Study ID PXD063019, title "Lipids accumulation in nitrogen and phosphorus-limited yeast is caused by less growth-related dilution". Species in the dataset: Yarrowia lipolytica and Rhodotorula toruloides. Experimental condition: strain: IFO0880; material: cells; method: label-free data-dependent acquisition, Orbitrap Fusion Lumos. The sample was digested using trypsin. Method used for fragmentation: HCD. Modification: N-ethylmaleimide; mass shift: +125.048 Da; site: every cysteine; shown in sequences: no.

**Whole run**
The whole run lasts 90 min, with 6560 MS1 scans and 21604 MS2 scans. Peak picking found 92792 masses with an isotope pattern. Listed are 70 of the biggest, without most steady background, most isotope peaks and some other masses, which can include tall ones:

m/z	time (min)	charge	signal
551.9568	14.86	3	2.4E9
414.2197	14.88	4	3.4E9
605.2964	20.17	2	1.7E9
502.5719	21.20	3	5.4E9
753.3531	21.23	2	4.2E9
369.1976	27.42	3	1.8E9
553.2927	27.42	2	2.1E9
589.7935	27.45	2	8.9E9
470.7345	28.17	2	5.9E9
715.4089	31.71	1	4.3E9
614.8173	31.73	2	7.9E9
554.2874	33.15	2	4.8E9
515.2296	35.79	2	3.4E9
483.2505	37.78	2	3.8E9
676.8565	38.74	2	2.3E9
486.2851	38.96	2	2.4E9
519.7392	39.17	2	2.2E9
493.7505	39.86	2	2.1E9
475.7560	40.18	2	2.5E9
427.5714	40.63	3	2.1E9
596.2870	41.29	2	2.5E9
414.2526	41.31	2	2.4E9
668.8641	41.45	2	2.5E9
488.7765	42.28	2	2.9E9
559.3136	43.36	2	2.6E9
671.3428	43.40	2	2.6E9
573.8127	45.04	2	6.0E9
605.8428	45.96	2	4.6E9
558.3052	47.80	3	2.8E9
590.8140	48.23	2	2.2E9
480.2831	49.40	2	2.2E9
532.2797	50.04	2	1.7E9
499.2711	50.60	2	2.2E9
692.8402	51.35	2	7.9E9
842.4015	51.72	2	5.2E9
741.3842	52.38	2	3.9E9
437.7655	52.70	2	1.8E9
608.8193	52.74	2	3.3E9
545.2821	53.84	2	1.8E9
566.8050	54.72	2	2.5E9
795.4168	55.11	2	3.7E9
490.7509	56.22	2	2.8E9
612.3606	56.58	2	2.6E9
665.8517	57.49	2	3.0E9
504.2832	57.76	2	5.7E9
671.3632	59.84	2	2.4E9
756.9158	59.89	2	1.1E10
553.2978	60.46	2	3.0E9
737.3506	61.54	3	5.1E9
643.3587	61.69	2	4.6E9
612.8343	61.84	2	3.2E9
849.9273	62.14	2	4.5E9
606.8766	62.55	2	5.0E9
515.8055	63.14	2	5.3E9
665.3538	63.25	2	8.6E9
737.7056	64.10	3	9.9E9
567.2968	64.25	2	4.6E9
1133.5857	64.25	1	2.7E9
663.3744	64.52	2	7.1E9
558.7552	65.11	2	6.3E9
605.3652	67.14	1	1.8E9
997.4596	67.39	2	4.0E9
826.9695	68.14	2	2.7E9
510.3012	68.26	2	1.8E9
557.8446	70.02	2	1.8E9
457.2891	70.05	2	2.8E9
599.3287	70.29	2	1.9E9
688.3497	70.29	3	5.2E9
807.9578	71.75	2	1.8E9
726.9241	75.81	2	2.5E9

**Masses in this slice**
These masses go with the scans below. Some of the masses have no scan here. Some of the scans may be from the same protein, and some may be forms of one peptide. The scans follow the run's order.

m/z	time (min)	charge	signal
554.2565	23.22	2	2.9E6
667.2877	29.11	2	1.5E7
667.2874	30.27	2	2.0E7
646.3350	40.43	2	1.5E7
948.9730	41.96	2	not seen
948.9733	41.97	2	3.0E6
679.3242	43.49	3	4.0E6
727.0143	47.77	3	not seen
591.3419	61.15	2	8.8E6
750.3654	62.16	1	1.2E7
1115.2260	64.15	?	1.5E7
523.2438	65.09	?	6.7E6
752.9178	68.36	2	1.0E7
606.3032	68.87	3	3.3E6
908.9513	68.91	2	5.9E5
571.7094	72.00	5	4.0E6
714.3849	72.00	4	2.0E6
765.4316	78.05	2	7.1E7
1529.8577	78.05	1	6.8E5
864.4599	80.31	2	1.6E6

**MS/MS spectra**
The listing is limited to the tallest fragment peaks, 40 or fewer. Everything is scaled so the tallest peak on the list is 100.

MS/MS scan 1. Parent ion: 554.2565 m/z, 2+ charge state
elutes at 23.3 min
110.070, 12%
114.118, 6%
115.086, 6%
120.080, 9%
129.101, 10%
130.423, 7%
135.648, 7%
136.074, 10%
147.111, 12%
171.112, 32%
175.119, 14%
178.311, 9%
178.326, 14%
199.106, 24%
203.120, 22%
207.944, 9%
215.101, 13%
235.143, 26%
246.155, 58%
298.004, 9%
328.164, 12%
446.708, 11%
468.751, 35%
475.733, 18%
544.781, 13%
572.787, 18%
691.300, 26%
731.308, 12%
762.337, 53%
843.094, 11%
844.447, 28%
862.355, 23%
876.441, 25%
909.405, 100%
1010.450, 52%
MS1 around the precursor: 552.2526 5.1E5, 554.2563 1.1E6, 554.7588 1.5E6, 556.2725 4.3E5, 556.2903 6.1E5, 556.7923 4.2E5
Putative peptide: PTFANDTDAR
How sure: confident, 99%
Runners-up: none
Protein: F-box domain-containing protein (AAT19DRAFT_10444, A0A2S9ZYT3)
Peak identities:
110.070, 12% <none>
114.118, 6% <none>
115.086, 6% <none>
120.080, 9% <imm. F>
129.101, 10% <none>
130.423, 7% <none>
135.648, 7% <none>
136.074, 10% <none>
147.111, 12% <none>
171.112, 32% <a2>
175.119, 14% <y1>
178.311, 9% <none>
178.326, 14% <none>
199.106, 24% <b2>
203.120, 22% <none>
207.944, 9% <none>
215.101, 13% <none>
235.143, 26% <none>
246.155, 58% <y2>
298.004, 9% <none>
328.164, 12% <b3-18>
446.708, 11% <none>
468.751, 35% <none>
475.733, 18% <none>
544.781, 13% <none>
572.787, 18% <none>
691.300, 26% <y6>
731.308, 12% <none>
762.337, 53% <y7>
843.094, 11% <none>
844.447, 28% <none>
862.355, 23% <b8>
876.441, 25% <none>
909.405, 100% <y8>
1010.450, 52% <y9>

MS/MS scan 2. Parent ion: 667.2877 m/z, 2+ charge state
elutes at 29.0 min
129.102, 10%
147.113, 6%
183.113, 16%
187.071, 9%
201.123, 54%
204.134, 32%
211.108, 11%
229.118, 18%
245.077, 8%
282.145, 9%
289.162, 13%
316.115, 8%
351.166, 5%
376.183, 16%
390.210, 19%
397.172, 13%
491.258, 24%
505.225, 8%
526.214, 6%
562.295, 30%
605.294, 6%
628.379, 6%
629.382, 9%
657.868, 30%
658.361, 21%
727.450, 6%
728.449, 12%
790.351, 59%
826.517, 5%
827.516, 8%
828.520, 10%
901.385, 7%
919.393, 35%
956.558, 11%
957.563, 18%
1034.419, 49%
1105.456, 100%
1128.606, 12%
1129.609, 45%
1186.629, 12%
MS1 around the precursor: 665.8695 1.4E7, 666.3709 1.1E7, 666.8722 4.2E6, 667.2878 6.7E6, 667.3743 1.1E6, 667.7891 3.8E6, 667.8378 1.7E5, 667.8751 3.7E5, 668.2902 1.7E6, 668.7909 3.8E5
Putative peptide: EVADECATTGGR
How sure: confident, 99%
Runners-up: none
Protein: Phosphoribosylaminoimidazole carboxylase (AAT19DRAFT_12132, A0A2T0AFF2)
Peak identities:
129.102, 10% <none>
147.113, 6% <none>
183.113, 16% <none>
187.071, 9% <internal AD>
201.123, 54% <a2>
204.134, 32% <none>
211.108, 11% <b2-18>
229.118, 18% <b2>
245.077, 8% <internal DE>
282.145, 9% <b3-18>
289.162, 13% <y3>
316.115, 8% <internal ADE>
351.166, 5% <none>
376.183, 16% <none>
390.210, 19% <y4>
397.172, 13% <b4-18>
491.258, 24% <y5>
505.225, 8% <none>
526.214, 6% <b5-18>
562.295, 30% <y6>
605.294, 6% <none>
628.379, 6% <none>
629.382, 9% <none>
657.868, 30% <none>
658.361, 21% <none>
727.450, 6% <none>
728.449, 12% <none>
790.351, 59% <y7>
826.517, 5% <none>
827.516, 8% <none>
828.520, 10% <none>
901.385, 7% <y8-18>
919.393, 35% <y8>
956.558, 11% <none>
957.563, 18% <none>
1034.419, 49% <y9>
1105.456, 100% <y10>
1128.606, 12% <none>
1129.609, 45% <none>
1186.629, 12% <none>
Likely also present: RTTAVVVVEGDGK [z=2] - 147.11: y1 | 204.13: y2 | 376.18: y4 | 505.23: y5 | 628.38: b6 | 727.45: b7 | 826.52: b8

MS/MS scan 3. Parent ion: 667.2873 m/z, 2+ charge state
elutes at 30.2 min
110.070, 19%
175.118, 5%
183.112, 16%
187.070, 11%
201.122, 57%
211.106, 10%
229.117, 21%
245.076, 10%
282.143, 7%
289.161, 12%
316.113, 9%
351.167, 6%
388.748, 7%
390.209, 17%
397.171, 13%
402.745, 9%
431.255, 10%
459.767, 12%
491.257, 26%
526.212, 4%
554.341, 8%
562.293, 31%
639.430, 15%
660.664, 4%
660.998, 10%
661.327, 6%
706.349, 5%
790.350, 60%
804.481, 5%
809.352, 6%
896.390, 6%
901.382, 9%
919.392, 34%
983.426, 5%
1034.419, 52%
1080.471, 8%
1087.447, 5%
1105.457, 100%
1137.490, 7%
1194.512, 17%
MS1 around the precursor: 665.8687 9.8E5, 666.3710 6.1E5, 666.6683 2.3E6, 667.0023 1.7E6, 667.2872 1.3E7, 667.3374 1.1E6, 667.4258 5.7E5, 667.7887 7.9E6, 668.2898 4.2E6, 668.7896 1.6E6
The same precursor as scan 2. Recurring here: scan 2's y3, y4, y5, y6, y7, y8, y9 and y10.
Putative peptide: EVADECATTGGR
How sure: confident, 99%
Runners-up: none
Protein: Phosphoribosylaminoimidazole carboxylase (AAT19DRAFT_12132, A0A2T0AFF2)
Peak identities:
110.070, 19% <none>
175.118, 5% <y1>
183.112, 16% <none>
187.070, 11% <internal AD>
201.122, 57% <a2>
211.106, 10% <b2-18>
229.117, 21% <b2>
245.076, 10% <internal DE>
282.143, 7% <b3-18>
289.161, 12% <y3>
316.113, 9% <internal ADE>
351.167, 6% <none>
388.748, 7% <none>
390.209, 17% <y4>
397.171, 13% <b4-18>
402.745, 9% <none>
431.255, 10% <none>
459.767, 12% <none>
491.257, 26% <y5>
526.212, 4% <b5-18>
554.341, 8% <none>
562.293, 31% <y6>
639.430, 15% <none>
660.664, 4% <none>
660.998, 10% <none>
661.327, 6% <none>
706.349, 5% <none>
790.350, 60% <y7>
804.481, 5% <none>
809.352, 6% <none>
896.390, 6% <none>
901.382, 9% <y8-18>
919.392, 34% <y8>
983.426, 5% <none>
1034.419, 52% <y9>
1080.471, 8% <none>
1087.447, 5% <y10-18>
1105.457, 100% <y10>
1137.490, 7% <none>
1194.512, 17% <none>

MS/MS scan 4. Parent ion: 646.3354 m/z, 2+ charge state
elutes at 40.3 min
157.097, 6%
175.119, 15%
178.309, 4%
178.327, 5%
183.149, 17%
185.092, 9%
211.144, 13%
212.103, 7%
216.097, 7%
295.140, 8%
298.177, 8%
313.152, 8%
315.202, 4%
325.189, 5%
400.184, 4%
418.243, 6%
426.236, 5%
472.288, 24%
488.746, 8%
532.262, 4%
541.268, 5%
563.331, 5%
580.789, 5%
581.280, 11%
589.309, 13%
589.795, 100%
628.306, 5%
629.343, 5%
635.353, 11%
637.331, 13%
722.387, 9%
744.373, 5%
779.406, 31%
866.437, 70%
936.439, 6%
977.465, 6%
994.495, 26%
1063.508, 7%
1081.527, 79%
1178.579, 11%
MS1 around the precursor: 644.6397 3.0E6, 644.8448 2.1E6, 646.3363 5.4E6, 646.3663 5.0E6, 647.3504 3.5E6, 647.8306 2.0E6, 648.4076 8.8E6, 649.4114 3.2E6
Putative peptide: LPSQSGSYPSLR
How sure: confident, 99%
Runners-up: none
Protein: RHTO0S09e02894g1_1 (RHTO0S_09e02894g, A0A061B3E1)
Peak identities:
157.097, 6% <internal PS-28>
175.119, 15% <y1>
178.309, 4% <none>
178.327, 5% <none>
183.149, 17% <a2>
185.092, 9% <internal PS>
211.144, 13% <b2>
212.103, 7% <none>
216.097, 7% <internal SQ>
295.140, 8% <internal PSQ-18>
298.177, 8% <b3>
313.152, 8% <internal PSQ>
315.202, 4% <none>
325.189, 5% <none>
400.184, 4% <internal PSQS>
418.243, 6% <none>
426.236, 5% <b4>
472.288, 24% <y4>
488.746, 8% <y9-18^2+>
532.262, 4% <y10-18^2+>
541.268, 5% <y10^2+>
563.331, 5% <none>
580.789, 5% <y11-18^2+>
581.280, 11% <y11-17^2+>
589.309, 13% <none>
589.795, 100% <y11^2+>
628.306, 5% <none>
629.343, 5% <none>
635.353, 11% <y5>
637.331, 13% <parent-18^2+>
722.387, 9% <y6>
744.373, 5% <none>
779.406, 31% <y7>
866.437, 70% <y8>
936.439, 6% <none>
977.465, 6% <y9-17>
994.495, 26% <y9>
1063.508, 7% <y10-18>
1081.527, 79% <y10>
1178.579, 11% <y11>

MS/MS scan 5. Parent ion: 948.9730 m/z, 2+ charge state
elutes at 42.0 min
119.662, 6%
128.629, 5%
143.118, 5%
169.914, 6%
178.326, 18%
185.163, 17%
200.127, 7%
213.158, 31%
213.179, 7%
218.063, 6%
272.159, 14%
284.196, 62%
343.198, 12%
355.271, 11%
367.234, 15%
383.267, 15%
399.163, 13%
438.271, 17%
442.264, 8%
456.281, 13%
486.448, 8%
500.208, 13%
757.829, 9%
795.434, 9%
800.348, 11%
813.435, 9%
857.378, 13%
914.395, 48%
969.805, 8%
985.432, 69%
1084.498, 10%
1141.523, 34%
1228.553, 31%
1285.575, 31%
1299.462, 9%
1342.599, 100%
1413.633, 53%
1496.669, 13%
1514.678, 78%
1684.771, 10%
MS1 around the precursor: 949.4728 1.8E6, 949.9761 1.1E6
Putative peptide: LVAVTAGGSGVAGGSNVTHQD
How sure: confident, 99%
Runners-up: none
Protein: BY PROTMAP: gi|472586906|gb|EMS24405.1| survival factor 1 [Rhodosporidium toruloides NP11] gi|647394915|emb|CDR36150.1| RHTO0S01e15368g1_1 [Rhodosporidium toruloides] (FGENESH: predicted gene_1.706, A0A0K3C8N7)
Peak identities:
119.662, 6% <none>
128.629, 5% <none>
143.118, 5% <none>
169.914, 6% <none>
178.326, 18% <none>
185.163, 17% <a2>
200.127, 7% <none>
213.158, 31% <b2>
213.179, 7% <none>
218.063, 6% <none>
272.159, 14% <internal AVT>
284.196, 62% <b3>
343.198, 12% <internal AVTA>
355.271, 11% <a4>
367.234, 15% <none>
383.267, 15% <b4>
399.163, 13% <y3>
438.271, 17% <none>
442.264, 8% <none>
456.281, 13% <none>
486.448, 8% <none>
500.208, 13% <y4>
757.829, 9% <none>
795.434, 9% <b10-18>
800.348, 11% <y7>
813.435, 9% <b10>
857.378, 13% <y8>
914.395, 48% <y9>
969.805, 8% <none>
985.432, 69% <y10>
1084.498, 10% <y11>
1141.523, 34% <y12>
1228.553, 31% <y13>
1285.575, 31% <y14>
1299.462, 9% <none>
1342.599, 100% <y15>
1413.633, 53% <y16>
1496.669, 13% <y17-18>
1514.678, 78% <y17>
1684.771, 10% <y19>

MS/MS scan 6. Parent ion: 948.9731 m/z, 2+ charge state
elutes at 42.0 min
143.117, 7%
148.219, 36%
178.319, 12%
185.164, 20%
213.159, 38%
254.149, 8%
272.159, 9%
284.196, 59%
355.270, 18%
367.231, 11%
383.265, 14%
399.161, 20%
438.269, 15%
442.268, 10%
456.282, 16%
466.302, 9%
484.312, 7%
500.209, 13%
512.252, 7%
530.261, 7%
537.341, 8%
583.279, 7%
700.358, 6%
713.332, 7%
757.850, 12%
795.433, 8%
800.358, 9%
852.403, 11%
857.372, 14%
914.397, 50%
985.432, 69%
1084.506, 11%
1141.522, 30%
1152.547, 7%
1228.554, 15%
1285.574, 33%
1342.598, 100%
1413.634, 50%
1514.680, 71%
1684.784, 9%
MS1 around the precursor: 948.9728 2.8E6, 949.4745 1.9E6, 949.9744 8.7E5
The same precursor as scan 5 and at about the same time. Recurring here: scan 5's y11, y12, y13, y14, y15, y16, y17 and y19.
Putative peptide: LVAVTAGGSGVAGGSNVTHQD
How sure: confident, 99%
Runners-up: none
Protein: BY PROTMAP: gi|472586906|gb|EMS24405.1| survival factor 1 [Rhodosporidium toruloides NP11] gi|647394915|emb|CDR36150.1| RHTO0S01e15368g1_1 [Rhodosporidium toruloides] (FGENESH: predicted gene_1.706, A0A0K3C8N7)
Peak identities:
143.117, 7% <none>
148.219, 36% <none>
178.319, 12% <none>
185.164, 20% <a2>
213.159, 38% <b2>
254.149, 8% <internal AVT-18>
272.159, 9% <internal AVT>
284.196, 59% <b3>
355.270, 18% <a4>
367.231, 11% <none>
383.265, 14% <b4>
399.161, 20% <y3>
438.269, 15% <none>
442.268, 10% <none>
456.282, 16% <none>
466.302, 9% <b5-18>
484.312, 7% <b5>
500.209, 13% <y4>
512.252, 7% <none>
530.261, 7% <none>
537.341, 8% <b6-18>
583.279, 7% <none>
700.358, 6% <none>
713.332, 7% <none>
757.850, 12% <y17^2+>
795.433, 8% <b10-18>
800.358, 9% <y7>
852.403, 11% <none>
857.372, 14% <y8>
914.397, 50% <y9>
985.432, 69% <y10>
1084.506, 11% <y11>
1141.522, 30% <y12>
1152.547, 7% <none>
1228.554, 15% <y13>
1285.574, 33% <y14>
1342.598, 100% <y15>
1413.634, 50% <y16>
1514.680, 71% <y17>
1684.784, 9% <y19>

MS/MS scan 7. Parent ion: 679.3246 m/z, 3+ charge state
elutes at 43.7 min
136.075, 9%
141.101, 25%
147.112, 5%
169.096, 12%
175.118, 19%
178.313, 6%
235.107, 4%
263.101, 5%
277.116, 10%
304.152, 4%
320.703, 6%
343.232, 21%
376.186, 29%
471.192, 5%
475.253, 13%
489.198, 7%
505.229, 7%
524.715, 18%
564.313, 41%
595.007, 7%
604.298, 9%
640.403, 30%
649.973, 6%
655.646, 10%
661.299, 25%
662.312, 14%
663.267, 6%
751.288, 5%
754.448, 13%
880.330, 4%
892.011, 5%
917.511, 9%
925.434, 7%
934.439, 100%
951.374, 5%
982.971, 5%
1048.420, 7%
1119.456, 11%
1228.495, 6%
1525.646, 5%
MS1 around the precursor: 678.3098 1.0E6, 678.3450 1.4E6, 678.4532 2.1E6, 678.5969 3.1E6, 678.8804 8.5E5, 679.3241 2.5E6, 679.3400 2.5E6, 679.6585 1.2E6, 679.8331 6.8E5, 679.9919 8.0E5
Putative peptide: APPEEHEEEAYNPSLPVK
How sure: confident, 99%
Runners-up: none
Protein: FGENESH: predicted gene_2.239 protein (FGENESH: predicted gene_2.239, A0A0K3C6A0)
Peak identities:
136.075, 9% <imm. Y>
141.101, 25% <a2>
147.112, 5% <y1>
169.096, 12% <b2>
175.118, 19% <none>
178.313, 6% <none>
235.107, 4% <internal AY>
263.101, 5% <none>
277.116, 10% <none>
304.152, 4% <none>
320.703, 6% <y6^2+>
343.232, 21% <y3>
376.186, 29% <none>
471.192, 5% <none>
475.253, 13% <none>
489.198, 7% <none>
505.229, 7% <none>
524.715, 18% <b9^2+>
564.313, 41% <none>
595.007, 7% <none>
604.298, 9% <none>
640.403, 30% <y6>
649.973, 6% <none>
655.646, 10% <y17^3+>
661.299, 25% <b6>
662.312, 14% <none>
663.267, 6% <none>
751.288, 5% <internal PEEHEE>
754.448, 13% <y7>
880.330, 4% <none>
892.011, 5% <none>
917.511, 9% <y8>
925.434, 7% <y16-18^2+>
934.439, 100% <y16^2+>
951.374, 5% <none>
982.971, 5% <y17^2+>
1048.420, 7% <b9>
1119.456, 11% <b10>
1228.495, 6% <none>
1525.646, 5% <none>

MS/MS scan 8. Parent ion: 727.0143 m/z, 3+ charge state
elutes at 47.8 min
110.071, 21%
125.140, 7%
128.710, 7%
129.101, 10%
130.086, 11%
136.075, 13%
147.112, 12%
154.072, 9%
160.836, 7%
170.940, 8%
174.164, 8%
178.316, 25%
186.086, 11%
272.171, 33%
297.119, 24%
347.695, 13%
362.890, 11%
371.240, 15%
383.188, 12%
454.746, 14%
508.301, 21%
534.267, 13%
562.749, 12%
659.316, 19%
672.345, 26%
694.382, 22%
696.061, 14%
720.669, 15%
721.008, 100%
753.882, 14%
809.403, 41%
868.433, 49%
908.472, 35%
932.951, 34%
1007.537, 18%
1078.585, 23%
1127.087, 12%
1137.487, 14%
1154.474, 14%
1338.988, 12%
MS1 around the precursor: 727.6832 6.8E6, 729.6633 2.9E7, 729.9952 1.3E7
Putative peptide: EGQETQYHQAVVDWHVPR
How sure: confident, 99%
Runners-up: none
Protein: xanthine dehydrogenase (FGENESH: predicted gene_8.236, A0A0K3CJ49)
Peak identities:
110.071, 21% <imm. H>
125.140, 7% <none>
128.710, 7% <none>
129.101, 10% <none>
130.086, 11% <none>
136.075, 13% <imm. Y>
147.112, 12% <none>
154.072, 9% <none>
160.836, 7% <none>
170.940, 8% <none>
174.164, 8% <none>
178.316, 25% <none>
186.086, 11% <internal GQ>
272.171, 33% <y2>
297.119, 24% <b3-18>
347.695, 13% <y5^2+>
362.890, 11% <none>
371.240, 15% <y3>
383.188, 12% <none>
454.746, 14% <y7^2+>
508.301, 21% <y4>
534.267, 13% <none>
562.749, 12% <none>
659.316, 19% <none>
672.345, 26% <y11^2+>
694.382, 22% <y5>
696.061, 14% <none>
720.669, 15% <none>
721.008, 100% <parent-18^3+>
753.882, 14% <y12^2+>
809.403, 41% <y6>
868.433, 49% <y14^2+>
908.472, 35% <y7>
932.951, 34% <y15^2+>
1007.537, 18% <y8>
1078.585, 23% <y9>
1127.087, 12% <none>
1137.487, 14% <none>
1154.474, 14% <b10-18>
1338.988, 12% <none>

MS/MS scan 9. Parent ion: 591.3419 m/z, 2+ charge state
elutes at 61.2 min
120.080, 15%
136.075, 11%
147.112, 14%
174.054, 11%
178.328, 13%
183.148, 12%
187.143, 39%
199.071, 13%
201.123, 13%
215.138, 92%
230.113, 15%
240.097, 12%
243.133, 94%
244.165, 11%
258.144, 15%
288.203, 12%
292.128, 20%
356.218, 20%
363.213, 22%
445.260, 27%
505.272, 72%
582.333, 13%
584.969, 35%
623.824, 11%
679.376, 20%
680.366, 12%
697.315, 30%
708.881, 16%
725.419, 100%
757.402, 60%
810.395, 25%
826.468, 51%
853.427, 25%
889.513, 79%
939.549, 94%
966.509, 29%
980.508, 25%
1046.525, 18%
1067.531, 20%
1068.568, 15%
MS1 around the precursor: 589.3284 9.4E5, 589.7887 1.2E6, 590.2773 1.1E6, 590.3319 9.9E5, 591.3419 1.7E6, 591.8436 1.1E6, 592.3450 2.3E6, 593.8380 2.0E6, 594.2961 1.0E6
Putative peptide: LELTPELAAPK
How sure: confident, 99%
Runners-up: none
Protein: Proteophosphoglycan 5 (FGENESH: predicted gene_12.139, A0A0K3CMB9)
Peak identities:
120.080, 15% <none>
136.075, 11% <none>
147.112, 14% <y1>
174.054, 11% <none>
178.328, 13% <none>
183.148, 12% <none>
187.143, 39% <none>
199.071, 13% <none>
201.123, 13% <none>
215.138, 92% <a2>
230.113, 15% <none>
240.097, 12% <none>
243.133, 94% <b2>
244.165, 11% <y2>
258.144, 15% <none>
288.203, 12% <none>
292.128, 20% <none>
356.218, 20% <b3>
363.213, 22% <y7^2+>
445.260, 27% <none>
505.272, 72% <none>
582.333, 13% <parent-18^2+>
584.969, 35% <none>
623.824, 11% <none>
679.376, 20% <none>
680.366, 12% <none>
697.315, 30% <none>
708.881, 16% <none>
725.419, 100% <y7>
757.402, 60% <none>
810.395, 25% <none>
826.468, 51% <y8>
853.427, 25% <none>
889.513, 79% <none>
939.549, 94% <y9>
966.509, 29% <none>
980.508, 25% <none>
1046.525, 18% <none>
1067.531, 20% <none>
1068.568, 15% <none>

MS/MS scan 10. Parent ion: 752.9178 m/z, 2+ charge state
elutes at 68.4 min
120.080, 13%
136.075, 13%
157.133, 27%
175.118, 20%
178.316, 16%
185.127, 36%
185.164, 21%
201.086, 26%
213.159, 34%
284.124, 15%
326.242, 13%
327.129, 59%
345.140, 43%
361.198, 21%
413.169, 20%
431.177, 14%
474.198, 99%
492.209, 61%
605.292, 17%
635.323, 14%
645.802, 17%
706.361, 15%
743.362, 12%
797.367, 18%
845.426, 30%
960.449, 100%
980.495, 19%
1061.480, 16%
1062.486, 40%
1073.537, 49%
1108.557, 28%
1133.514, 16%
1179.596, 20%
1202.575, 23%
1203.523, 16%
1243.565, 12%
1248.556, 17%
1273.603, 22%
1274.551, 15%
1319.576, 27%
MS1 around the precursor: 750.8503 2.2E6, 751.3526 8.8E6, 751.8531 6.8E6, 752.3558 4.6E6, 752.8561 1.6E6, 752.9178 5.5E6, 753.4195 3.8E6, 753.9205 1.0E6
Putative peptide: VIIAGAGGAAHLPGMVA
How sure: likely, 75%
Runners-up: none
Protein: Phosphoribosylaminoimidazole carboxylase (AAT19DRAFT_12132, A0A2T0AFF2), if the peptide is right
Peak identities:
120.080, 13% <none>
136.075, 13% <none>
157.133, 27% <none>
175.118, 20% <none>
178.316, 16% <none>
185.127, 36% <none>
185.164, 21% <a2>
201.086, 26% <none>
213.159, 34% <b2>
284.124, 15% <none>
326.242, 13% <b3>
327.129, 59% <none>
345.140, 43% <none>
361.198, 21% <none>
413.169, 20% <none>
431.177, 14% <none>
474.198, 99% <none>
492.209, 61% <none>
605.292, 17% <none>
635.323, 14% <none>
645.802, 17% <none>
706.361, 15% <none>
743.362, 12% <none>
797.367, 18% <none>
845.426, 30% <none>
960.449, 100% <none>
980.495, 19% <y11>
1061.480, 16% <none>
1062.486, 40% <none>
1073.537, 49% <none>
1108.557, 28% <y13>
1133.514, 16% <none>
1179.596, 20% <y14>
1202.575, 23% <none>
1203.523, 16% <none>
1243.565, 12% <none>
1248.556, 17% <none>
1273.603, 22% <none>
1274.551, 15% <none>
1319.576, 27% <none>

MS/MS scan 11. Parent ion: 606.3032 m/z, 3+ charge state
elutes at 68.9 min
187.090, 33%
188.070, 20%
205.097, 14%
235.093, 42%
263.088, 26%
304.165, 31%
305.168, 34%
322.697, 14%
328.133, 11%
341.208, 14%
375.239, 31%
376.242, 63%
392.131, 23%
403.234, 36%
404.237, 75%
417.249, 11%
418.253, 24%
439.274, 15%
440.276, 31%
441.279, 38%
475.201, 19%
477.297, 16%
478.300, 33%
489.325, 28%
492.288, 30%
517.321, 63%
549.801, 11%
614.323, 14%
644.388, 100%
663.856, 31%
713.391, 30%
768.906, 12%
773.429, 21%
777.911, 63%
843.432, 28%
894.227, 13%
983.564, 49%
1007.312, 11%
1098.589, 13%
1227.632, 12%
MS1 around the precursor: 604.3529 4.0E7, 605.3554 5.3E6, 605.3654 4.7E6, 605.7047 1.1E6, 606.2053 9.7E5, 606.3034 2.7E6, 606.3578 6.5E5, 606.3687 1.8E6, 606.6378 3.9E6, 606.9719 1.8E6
Putative peptide: MMEVVEDPLEPPRFK
How sure: confident, 99%
Runners-up: none
Protein: Pre-mRNA-processing protein 45 (FGENESH: predicted gene_11.18, A0A0K3CR27)
Peak identities:
187.090, 33% <none>
188.070, 20% <none>
205.097, 14% <none>
235.093, 42% <a2>
263.088, 26% <b2>
304.165, 31% <none>
305.168, 34% <none>
322.697, 14% <y5^2+>
328.133, 11% <none>
341.208, 14% <none>
375.239, 31% <none>
376.242, 63% <none>
392.131, 23% <b3>
403.234, 36% <none>
404.237, 75% <none>
417.249, 11% <none>
418.253, 24% <none>
439.274, 15% <none>
440.276, 31% <none>
441.279, 38% <none>
475.201, 19% <none>
477.297, 16% <none>
478.300, 33% <none>
489.325, 28% <none>
492.288, 30% <y8^2+>
517.321, 63% <none>
549.801, 11% <y9^2+>
614.323, 14% <y10^2+>
644.388, 100% <y5>
663.856, 31% <y11^2+>
713.391, 30% <y12^2+>
768.906, 12% <y13-18^2+>
773.429, 21% <y6>
777.911, 63% <y13^2+>
843.432, 28% <y14^2+>
894.227, 13% <none>
983.564, 49% <y8>
1007.312, 11% <none>
1098.589, 13% <y9>
1227.632, 12% <y10>

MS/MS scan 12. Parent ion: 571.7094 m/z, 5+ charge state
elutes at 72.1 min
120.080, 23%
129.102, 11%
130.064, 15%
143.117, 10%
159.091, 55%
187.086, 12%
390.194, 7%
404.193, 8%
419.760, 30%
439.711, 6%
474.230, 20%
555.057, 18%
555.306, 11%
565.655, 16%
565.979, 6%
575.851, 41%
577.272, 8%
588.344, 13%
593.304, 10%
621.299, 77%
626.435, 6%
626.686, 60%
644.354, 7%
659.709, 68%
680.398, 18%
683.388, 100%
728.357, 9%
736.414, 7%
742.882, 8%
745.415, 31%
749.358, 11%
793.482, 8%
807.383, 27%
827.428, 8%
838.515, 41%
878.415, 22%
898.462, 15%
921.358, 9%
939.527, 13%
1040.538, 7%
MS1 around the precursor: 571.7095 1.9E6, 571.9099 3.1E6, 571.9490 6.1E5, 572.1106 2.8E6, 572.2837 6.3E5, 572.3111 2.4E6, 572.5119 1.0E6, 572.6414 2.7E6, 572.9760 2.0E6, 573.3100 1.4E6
Putative peptide: DRTTFWAVDEIVRDPSKPDLLRPK
How sure: probable, 90%
Runners-up: none
Protein: Dolichyl-phosphate-mannose--protein mannosyltransferase (AAT19DRAFT_12121, A0A2T0AFD7)
Peak identities:
120.080, 23% <imm. F>
129.102, 11% <y1-18>
130.064, 15% <none>
143.117, 10% <none>
159.091, 55% <imm. W>
187.086, 12% <none>
390.194, 7% <none>
404.193, 8% <b6^2+>
419.760, 30% <y7^2+>
439.711, 6% <b7^2+>
474.230, 20% <b4>
555.057, 18% <none>
555.306, 11% <none>
565.655, 16% <none>
565.979, 6% <none>
575.851, 41% <y10^2+>
577.272, 8% <none>
588.344, 13% <y15^3+>
593.304, 10% <a5>
621.299, 77% <b5>
626.435, 6% <y5>
626.686, 60% <y16^3+>
644.354, 7% <none>
659.709, 68% <y17^3+>
680.398, 18% <none>
683.388, 100% <y18^3+>
728.357, 9% <none>
736.414, 7% <none>
742.882, 8% <none>
745.415, 31% <y19^3+>
749.358, 11% <none>
793.482, 8% <none>
807.383, 27% <b6>
827.428, 8% <none>
838.515, 41% <y7>
878.415, 22% <b7>
898.462, 15% <none>
921.358, 9% <none>
939.527, 13% <y16^2+>
1040.538, 7% <none>

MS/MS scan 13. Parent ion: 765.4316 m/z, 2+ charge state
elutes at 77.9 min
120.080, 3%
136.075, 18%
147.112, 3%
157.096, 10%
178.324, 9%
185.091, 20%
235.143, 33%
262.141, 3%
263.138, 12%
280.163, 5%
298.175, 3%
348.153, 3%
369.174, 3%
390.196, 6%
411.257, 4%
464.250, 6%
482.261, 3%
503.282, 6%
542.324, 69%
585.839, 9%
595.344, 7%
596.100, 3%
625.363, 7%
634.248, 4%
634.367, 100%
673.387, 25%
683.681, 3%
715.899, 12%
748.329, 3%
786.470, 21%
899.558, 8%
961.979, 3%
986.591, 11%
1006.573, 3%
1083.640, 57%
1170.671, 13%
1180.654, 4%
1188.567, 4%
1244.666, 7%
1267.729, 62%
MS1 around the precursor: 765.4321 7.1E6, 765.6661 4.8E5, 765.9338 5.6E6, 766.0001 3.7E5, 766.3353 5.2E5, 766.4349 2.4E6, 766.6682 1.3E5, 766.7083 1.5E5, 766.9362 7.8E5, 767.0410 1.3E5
Putative peptide: VYPSPSIIGIIQDK
How sure: confident, 99%
Runners-up: none
Protein: Phosphoribosylaminoimidazole carboxylase (AAT19DRAFT_12132, A0A2T0AFF2)
Peak identities:
120.080, 3% <none>
136.075, 18% <imm. Y>
147.112, 3% <y1>
157.096, 10% <internal PS-28>
178.324, 9% <none>
185.091, 20% <internal PS>
235.143, 33% <a2>
262.141, 3% <y2>
263.138, 12% <b2>
280.163, 5% <internal PSI-18>
298.175, 3% <internal PSI>
348.153, 3% <internal YPS>
369.174, 3% <internal PSPS>
390.196, 6% <y3>
411.257, 4% <internal PSII>
464.250, 6% <none>
482.261, 3% <internal PSPSI>
503.282, 6% <y4>
542.324, 69% <y10^2+>
585.839, 9% <y11^2+>
595.344, 7% <internal PSPSII>
596.100, 3% <none>
625.363, 7% <y12-18^2+>
634.248, 4% <none>
634.367, 100% <y12^2+>
673.387, 25% <y6>
683.681, 3% <none>
715.899, 12% <y13^2+>
748.329, 3% <none>
786.470, 21% <y7>
899.558, 8% <y8>
961.979, 3% <none>
986.591, 11% <y9>
1006.573, 3% <none>
1083.640, 57% <y10>
1170.671, 13% <y11>
1180.654, 4% <none>
1188.567, 4% <none>
1244.666, 7% <none>
1267.729, 62% <y12>

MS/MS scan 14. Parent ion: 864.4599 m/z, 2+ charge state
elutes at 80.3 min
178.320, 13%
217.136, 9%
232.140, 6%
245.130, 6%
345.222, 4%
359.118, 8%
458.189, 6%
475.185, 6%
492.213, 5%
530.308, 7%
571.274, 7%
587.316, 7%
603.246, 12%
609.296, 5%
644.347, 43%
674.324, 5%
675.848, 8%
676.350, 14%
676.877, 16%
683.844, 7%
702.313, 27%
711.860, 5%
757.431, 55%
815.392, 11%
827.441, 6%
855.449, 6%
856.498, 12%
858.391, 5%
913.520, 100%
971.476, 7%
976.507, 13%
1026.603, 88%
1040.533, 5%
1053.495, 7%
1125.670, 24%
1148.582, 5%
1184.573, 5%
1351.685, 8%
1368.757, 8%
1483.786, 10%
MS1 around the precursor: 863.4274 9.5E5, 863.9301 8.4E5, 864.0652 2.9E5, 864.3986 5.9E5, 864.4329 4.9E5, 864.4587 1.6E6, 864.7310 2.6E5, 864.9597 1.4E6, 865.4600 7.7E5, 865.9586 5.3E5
Putative peptide: MLDDQVIGVLGGGQLGR
How sure: confident, 99%
Runners-up: none
Protein: Phosphoribosylaminoimidazole carboxylase (AAT19DRAFT_12132, A0A2T0AFF2)
Peak identities:
178.320, 13% <none>
217.136, 9% <a2>
232.140, 6% <y2>
245.130, 6% <b2>
345.222, 4% <y3>
359.118, 8% <internal DDQ>
458.189, 6% <internal DDQV>
475.185, 6% <b4>
492.213, 5% <none>
530.308, 7% <y5>
571.274, 7% <none>
587.316, 7% <y6>
603.246, 12% <b5>
609.296, 5% <none>
644.347, 43% <y7>
674.324, 5% <none>
675.848, 8% <none>
676.350, 14% <none>
676.877, 16% <none>
683.844, 7% <none>
702.313, 27% <b6>
711.860, 5% <none>
757.431, 55% <y8>
815.392, 11% <b7>
827.441, 6% <none>
855.449, 6% <parent-18^2+>
856.498, 12% <y9>
858.391, 5% <none>
913.520, 100% <y10>
971.476, 7% <b9>
976.507, 13% <none>
1026.603, 88% <y11>
1040.533, 5% <none>
1053.495, 7% <none>
1125.670, 24% <y12>
1148.582, 5% <none>
1184.573, 5% <none>
1351.685, 8% <none>
1368.757, 8% <y14>
1483.786, 10% <y15>

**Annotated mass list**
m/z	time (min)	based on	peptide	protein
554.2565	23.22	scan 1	PTFANDTDAR	F-box domain-containing protein (A0A2S9ZYT3)
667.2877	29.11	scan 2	EVADECATTGGR	Phosphoribosylaminoimidazole carboxylase (A0A2T0AFF2)
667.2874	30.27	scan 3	EVADECATTGGR	Phosphoribosylaminoimidazole carboxylase (A0A2T0AFF2)
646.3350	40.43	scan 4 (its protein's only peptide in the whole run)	LPSQSGSYPSLR	RHTO0S09e02894g1_1 (A0A061B3E1) (rests on one peptide)
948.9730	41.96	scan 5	LVAVTAGGSGVAGGSNVTHQD	BY PROTMAP: gi|472586906|gb|EMS24405.1| survival factor 1 [Rhodosporidium toruloides NP11] gi|647394915|emb|CDR36150.1| RHTO0S01e15368g1_1 [Rhodosporidium toruloides] (A0A0K3C8N7)
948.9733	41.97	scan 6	LVAVTAGGSGVAGGSNVTHQD	BY PROTMAP: gi|472586906|gb|EMS24405.1| survival factor 1 [Rhodosporidium toruloides NP11] gi|647394915|emb|CDR36150.1| RHTO0S01e15368g1_1 [Rhodosporidium toruloides] (A0A0K3C8N7)
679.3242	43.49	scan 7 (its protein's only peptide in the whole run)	APPEEHEEEAYNPSLPVK	FGENESH: predicted gene_2.239 protein (A0A0K3C6A0) (rests on one peptide)
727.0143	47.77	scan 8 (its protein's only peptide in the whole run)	EGQETQYHQAVVDWHVPR	xanthine dehydrogenase (A0A0K3CJ49) (rests on one peptide)
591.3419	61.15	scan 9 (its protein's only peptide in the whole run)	LELTPELAAPK	Proteophosphoglycan 5 (A0A0K3CMB9) (rests on one peptide)
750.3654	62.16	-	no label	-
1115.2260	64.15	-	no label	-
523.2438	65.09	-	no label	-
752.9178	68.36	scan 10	VIIAGAGGAAHLPGMVA (uncertain)	Phosphoribosylaminoimidazole carboxylase (A0A2T0AFF2), if the peptide is right
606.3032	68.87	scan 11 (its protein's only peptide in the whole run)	MMEVVEDPLEPPRFK	Pre-mRNA-processing protein 45 (A0A0K3CR27) (rests on one peptide)
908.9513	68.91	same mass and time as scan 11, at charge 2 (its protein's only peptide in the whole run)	MMEVVEDPLEPPRFK	Pre-mRNA-processing protein 45 (A0A0K3CR27) (rests on one peptide)
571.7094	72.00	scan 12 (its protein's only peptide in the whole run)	DRTTFWAVDEIVRDPSKPDLLRPK	Dolichyl-phosphate-mannose--protein mannosyltransferase (A0A2T0AFD7) (rests on one peptide)
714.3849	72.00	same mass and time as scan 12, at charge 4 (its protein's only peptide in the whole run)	DRTTFWAVDEIVRDPSKPDLLRPK	Dolichyl-phosphate-mannose--protein mannosyltransferase (A0A2T0AFD7) (rests on one peptide)
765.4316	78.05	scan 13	VYPSPSIIGIIQDK	Phosphoribosylaminoimidazole carboxylase (A0A2T0AFF2)
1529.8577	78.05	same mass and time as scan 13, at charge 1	VYPSPSIIGIIQDK	Phosphoribosylaminoimidazole carboxylase (A0A2T0AFF2)
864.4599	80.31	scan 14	MLDDQVIGVLGGGQLGR	Phosphoribosylaminoimidazole carboxylase (A0A2T0AFF2)

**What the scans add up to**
- Scans 2, 3, 13 and 14: 3 peptides of Phosphoribosylaminoimidazole carboxylase (AAT19DRAFT_12132, A0A2T0AFF2). These scans cover residues 1-17, 97-108 and 115-128 of its 648 residues. Scan 10 may belong here too.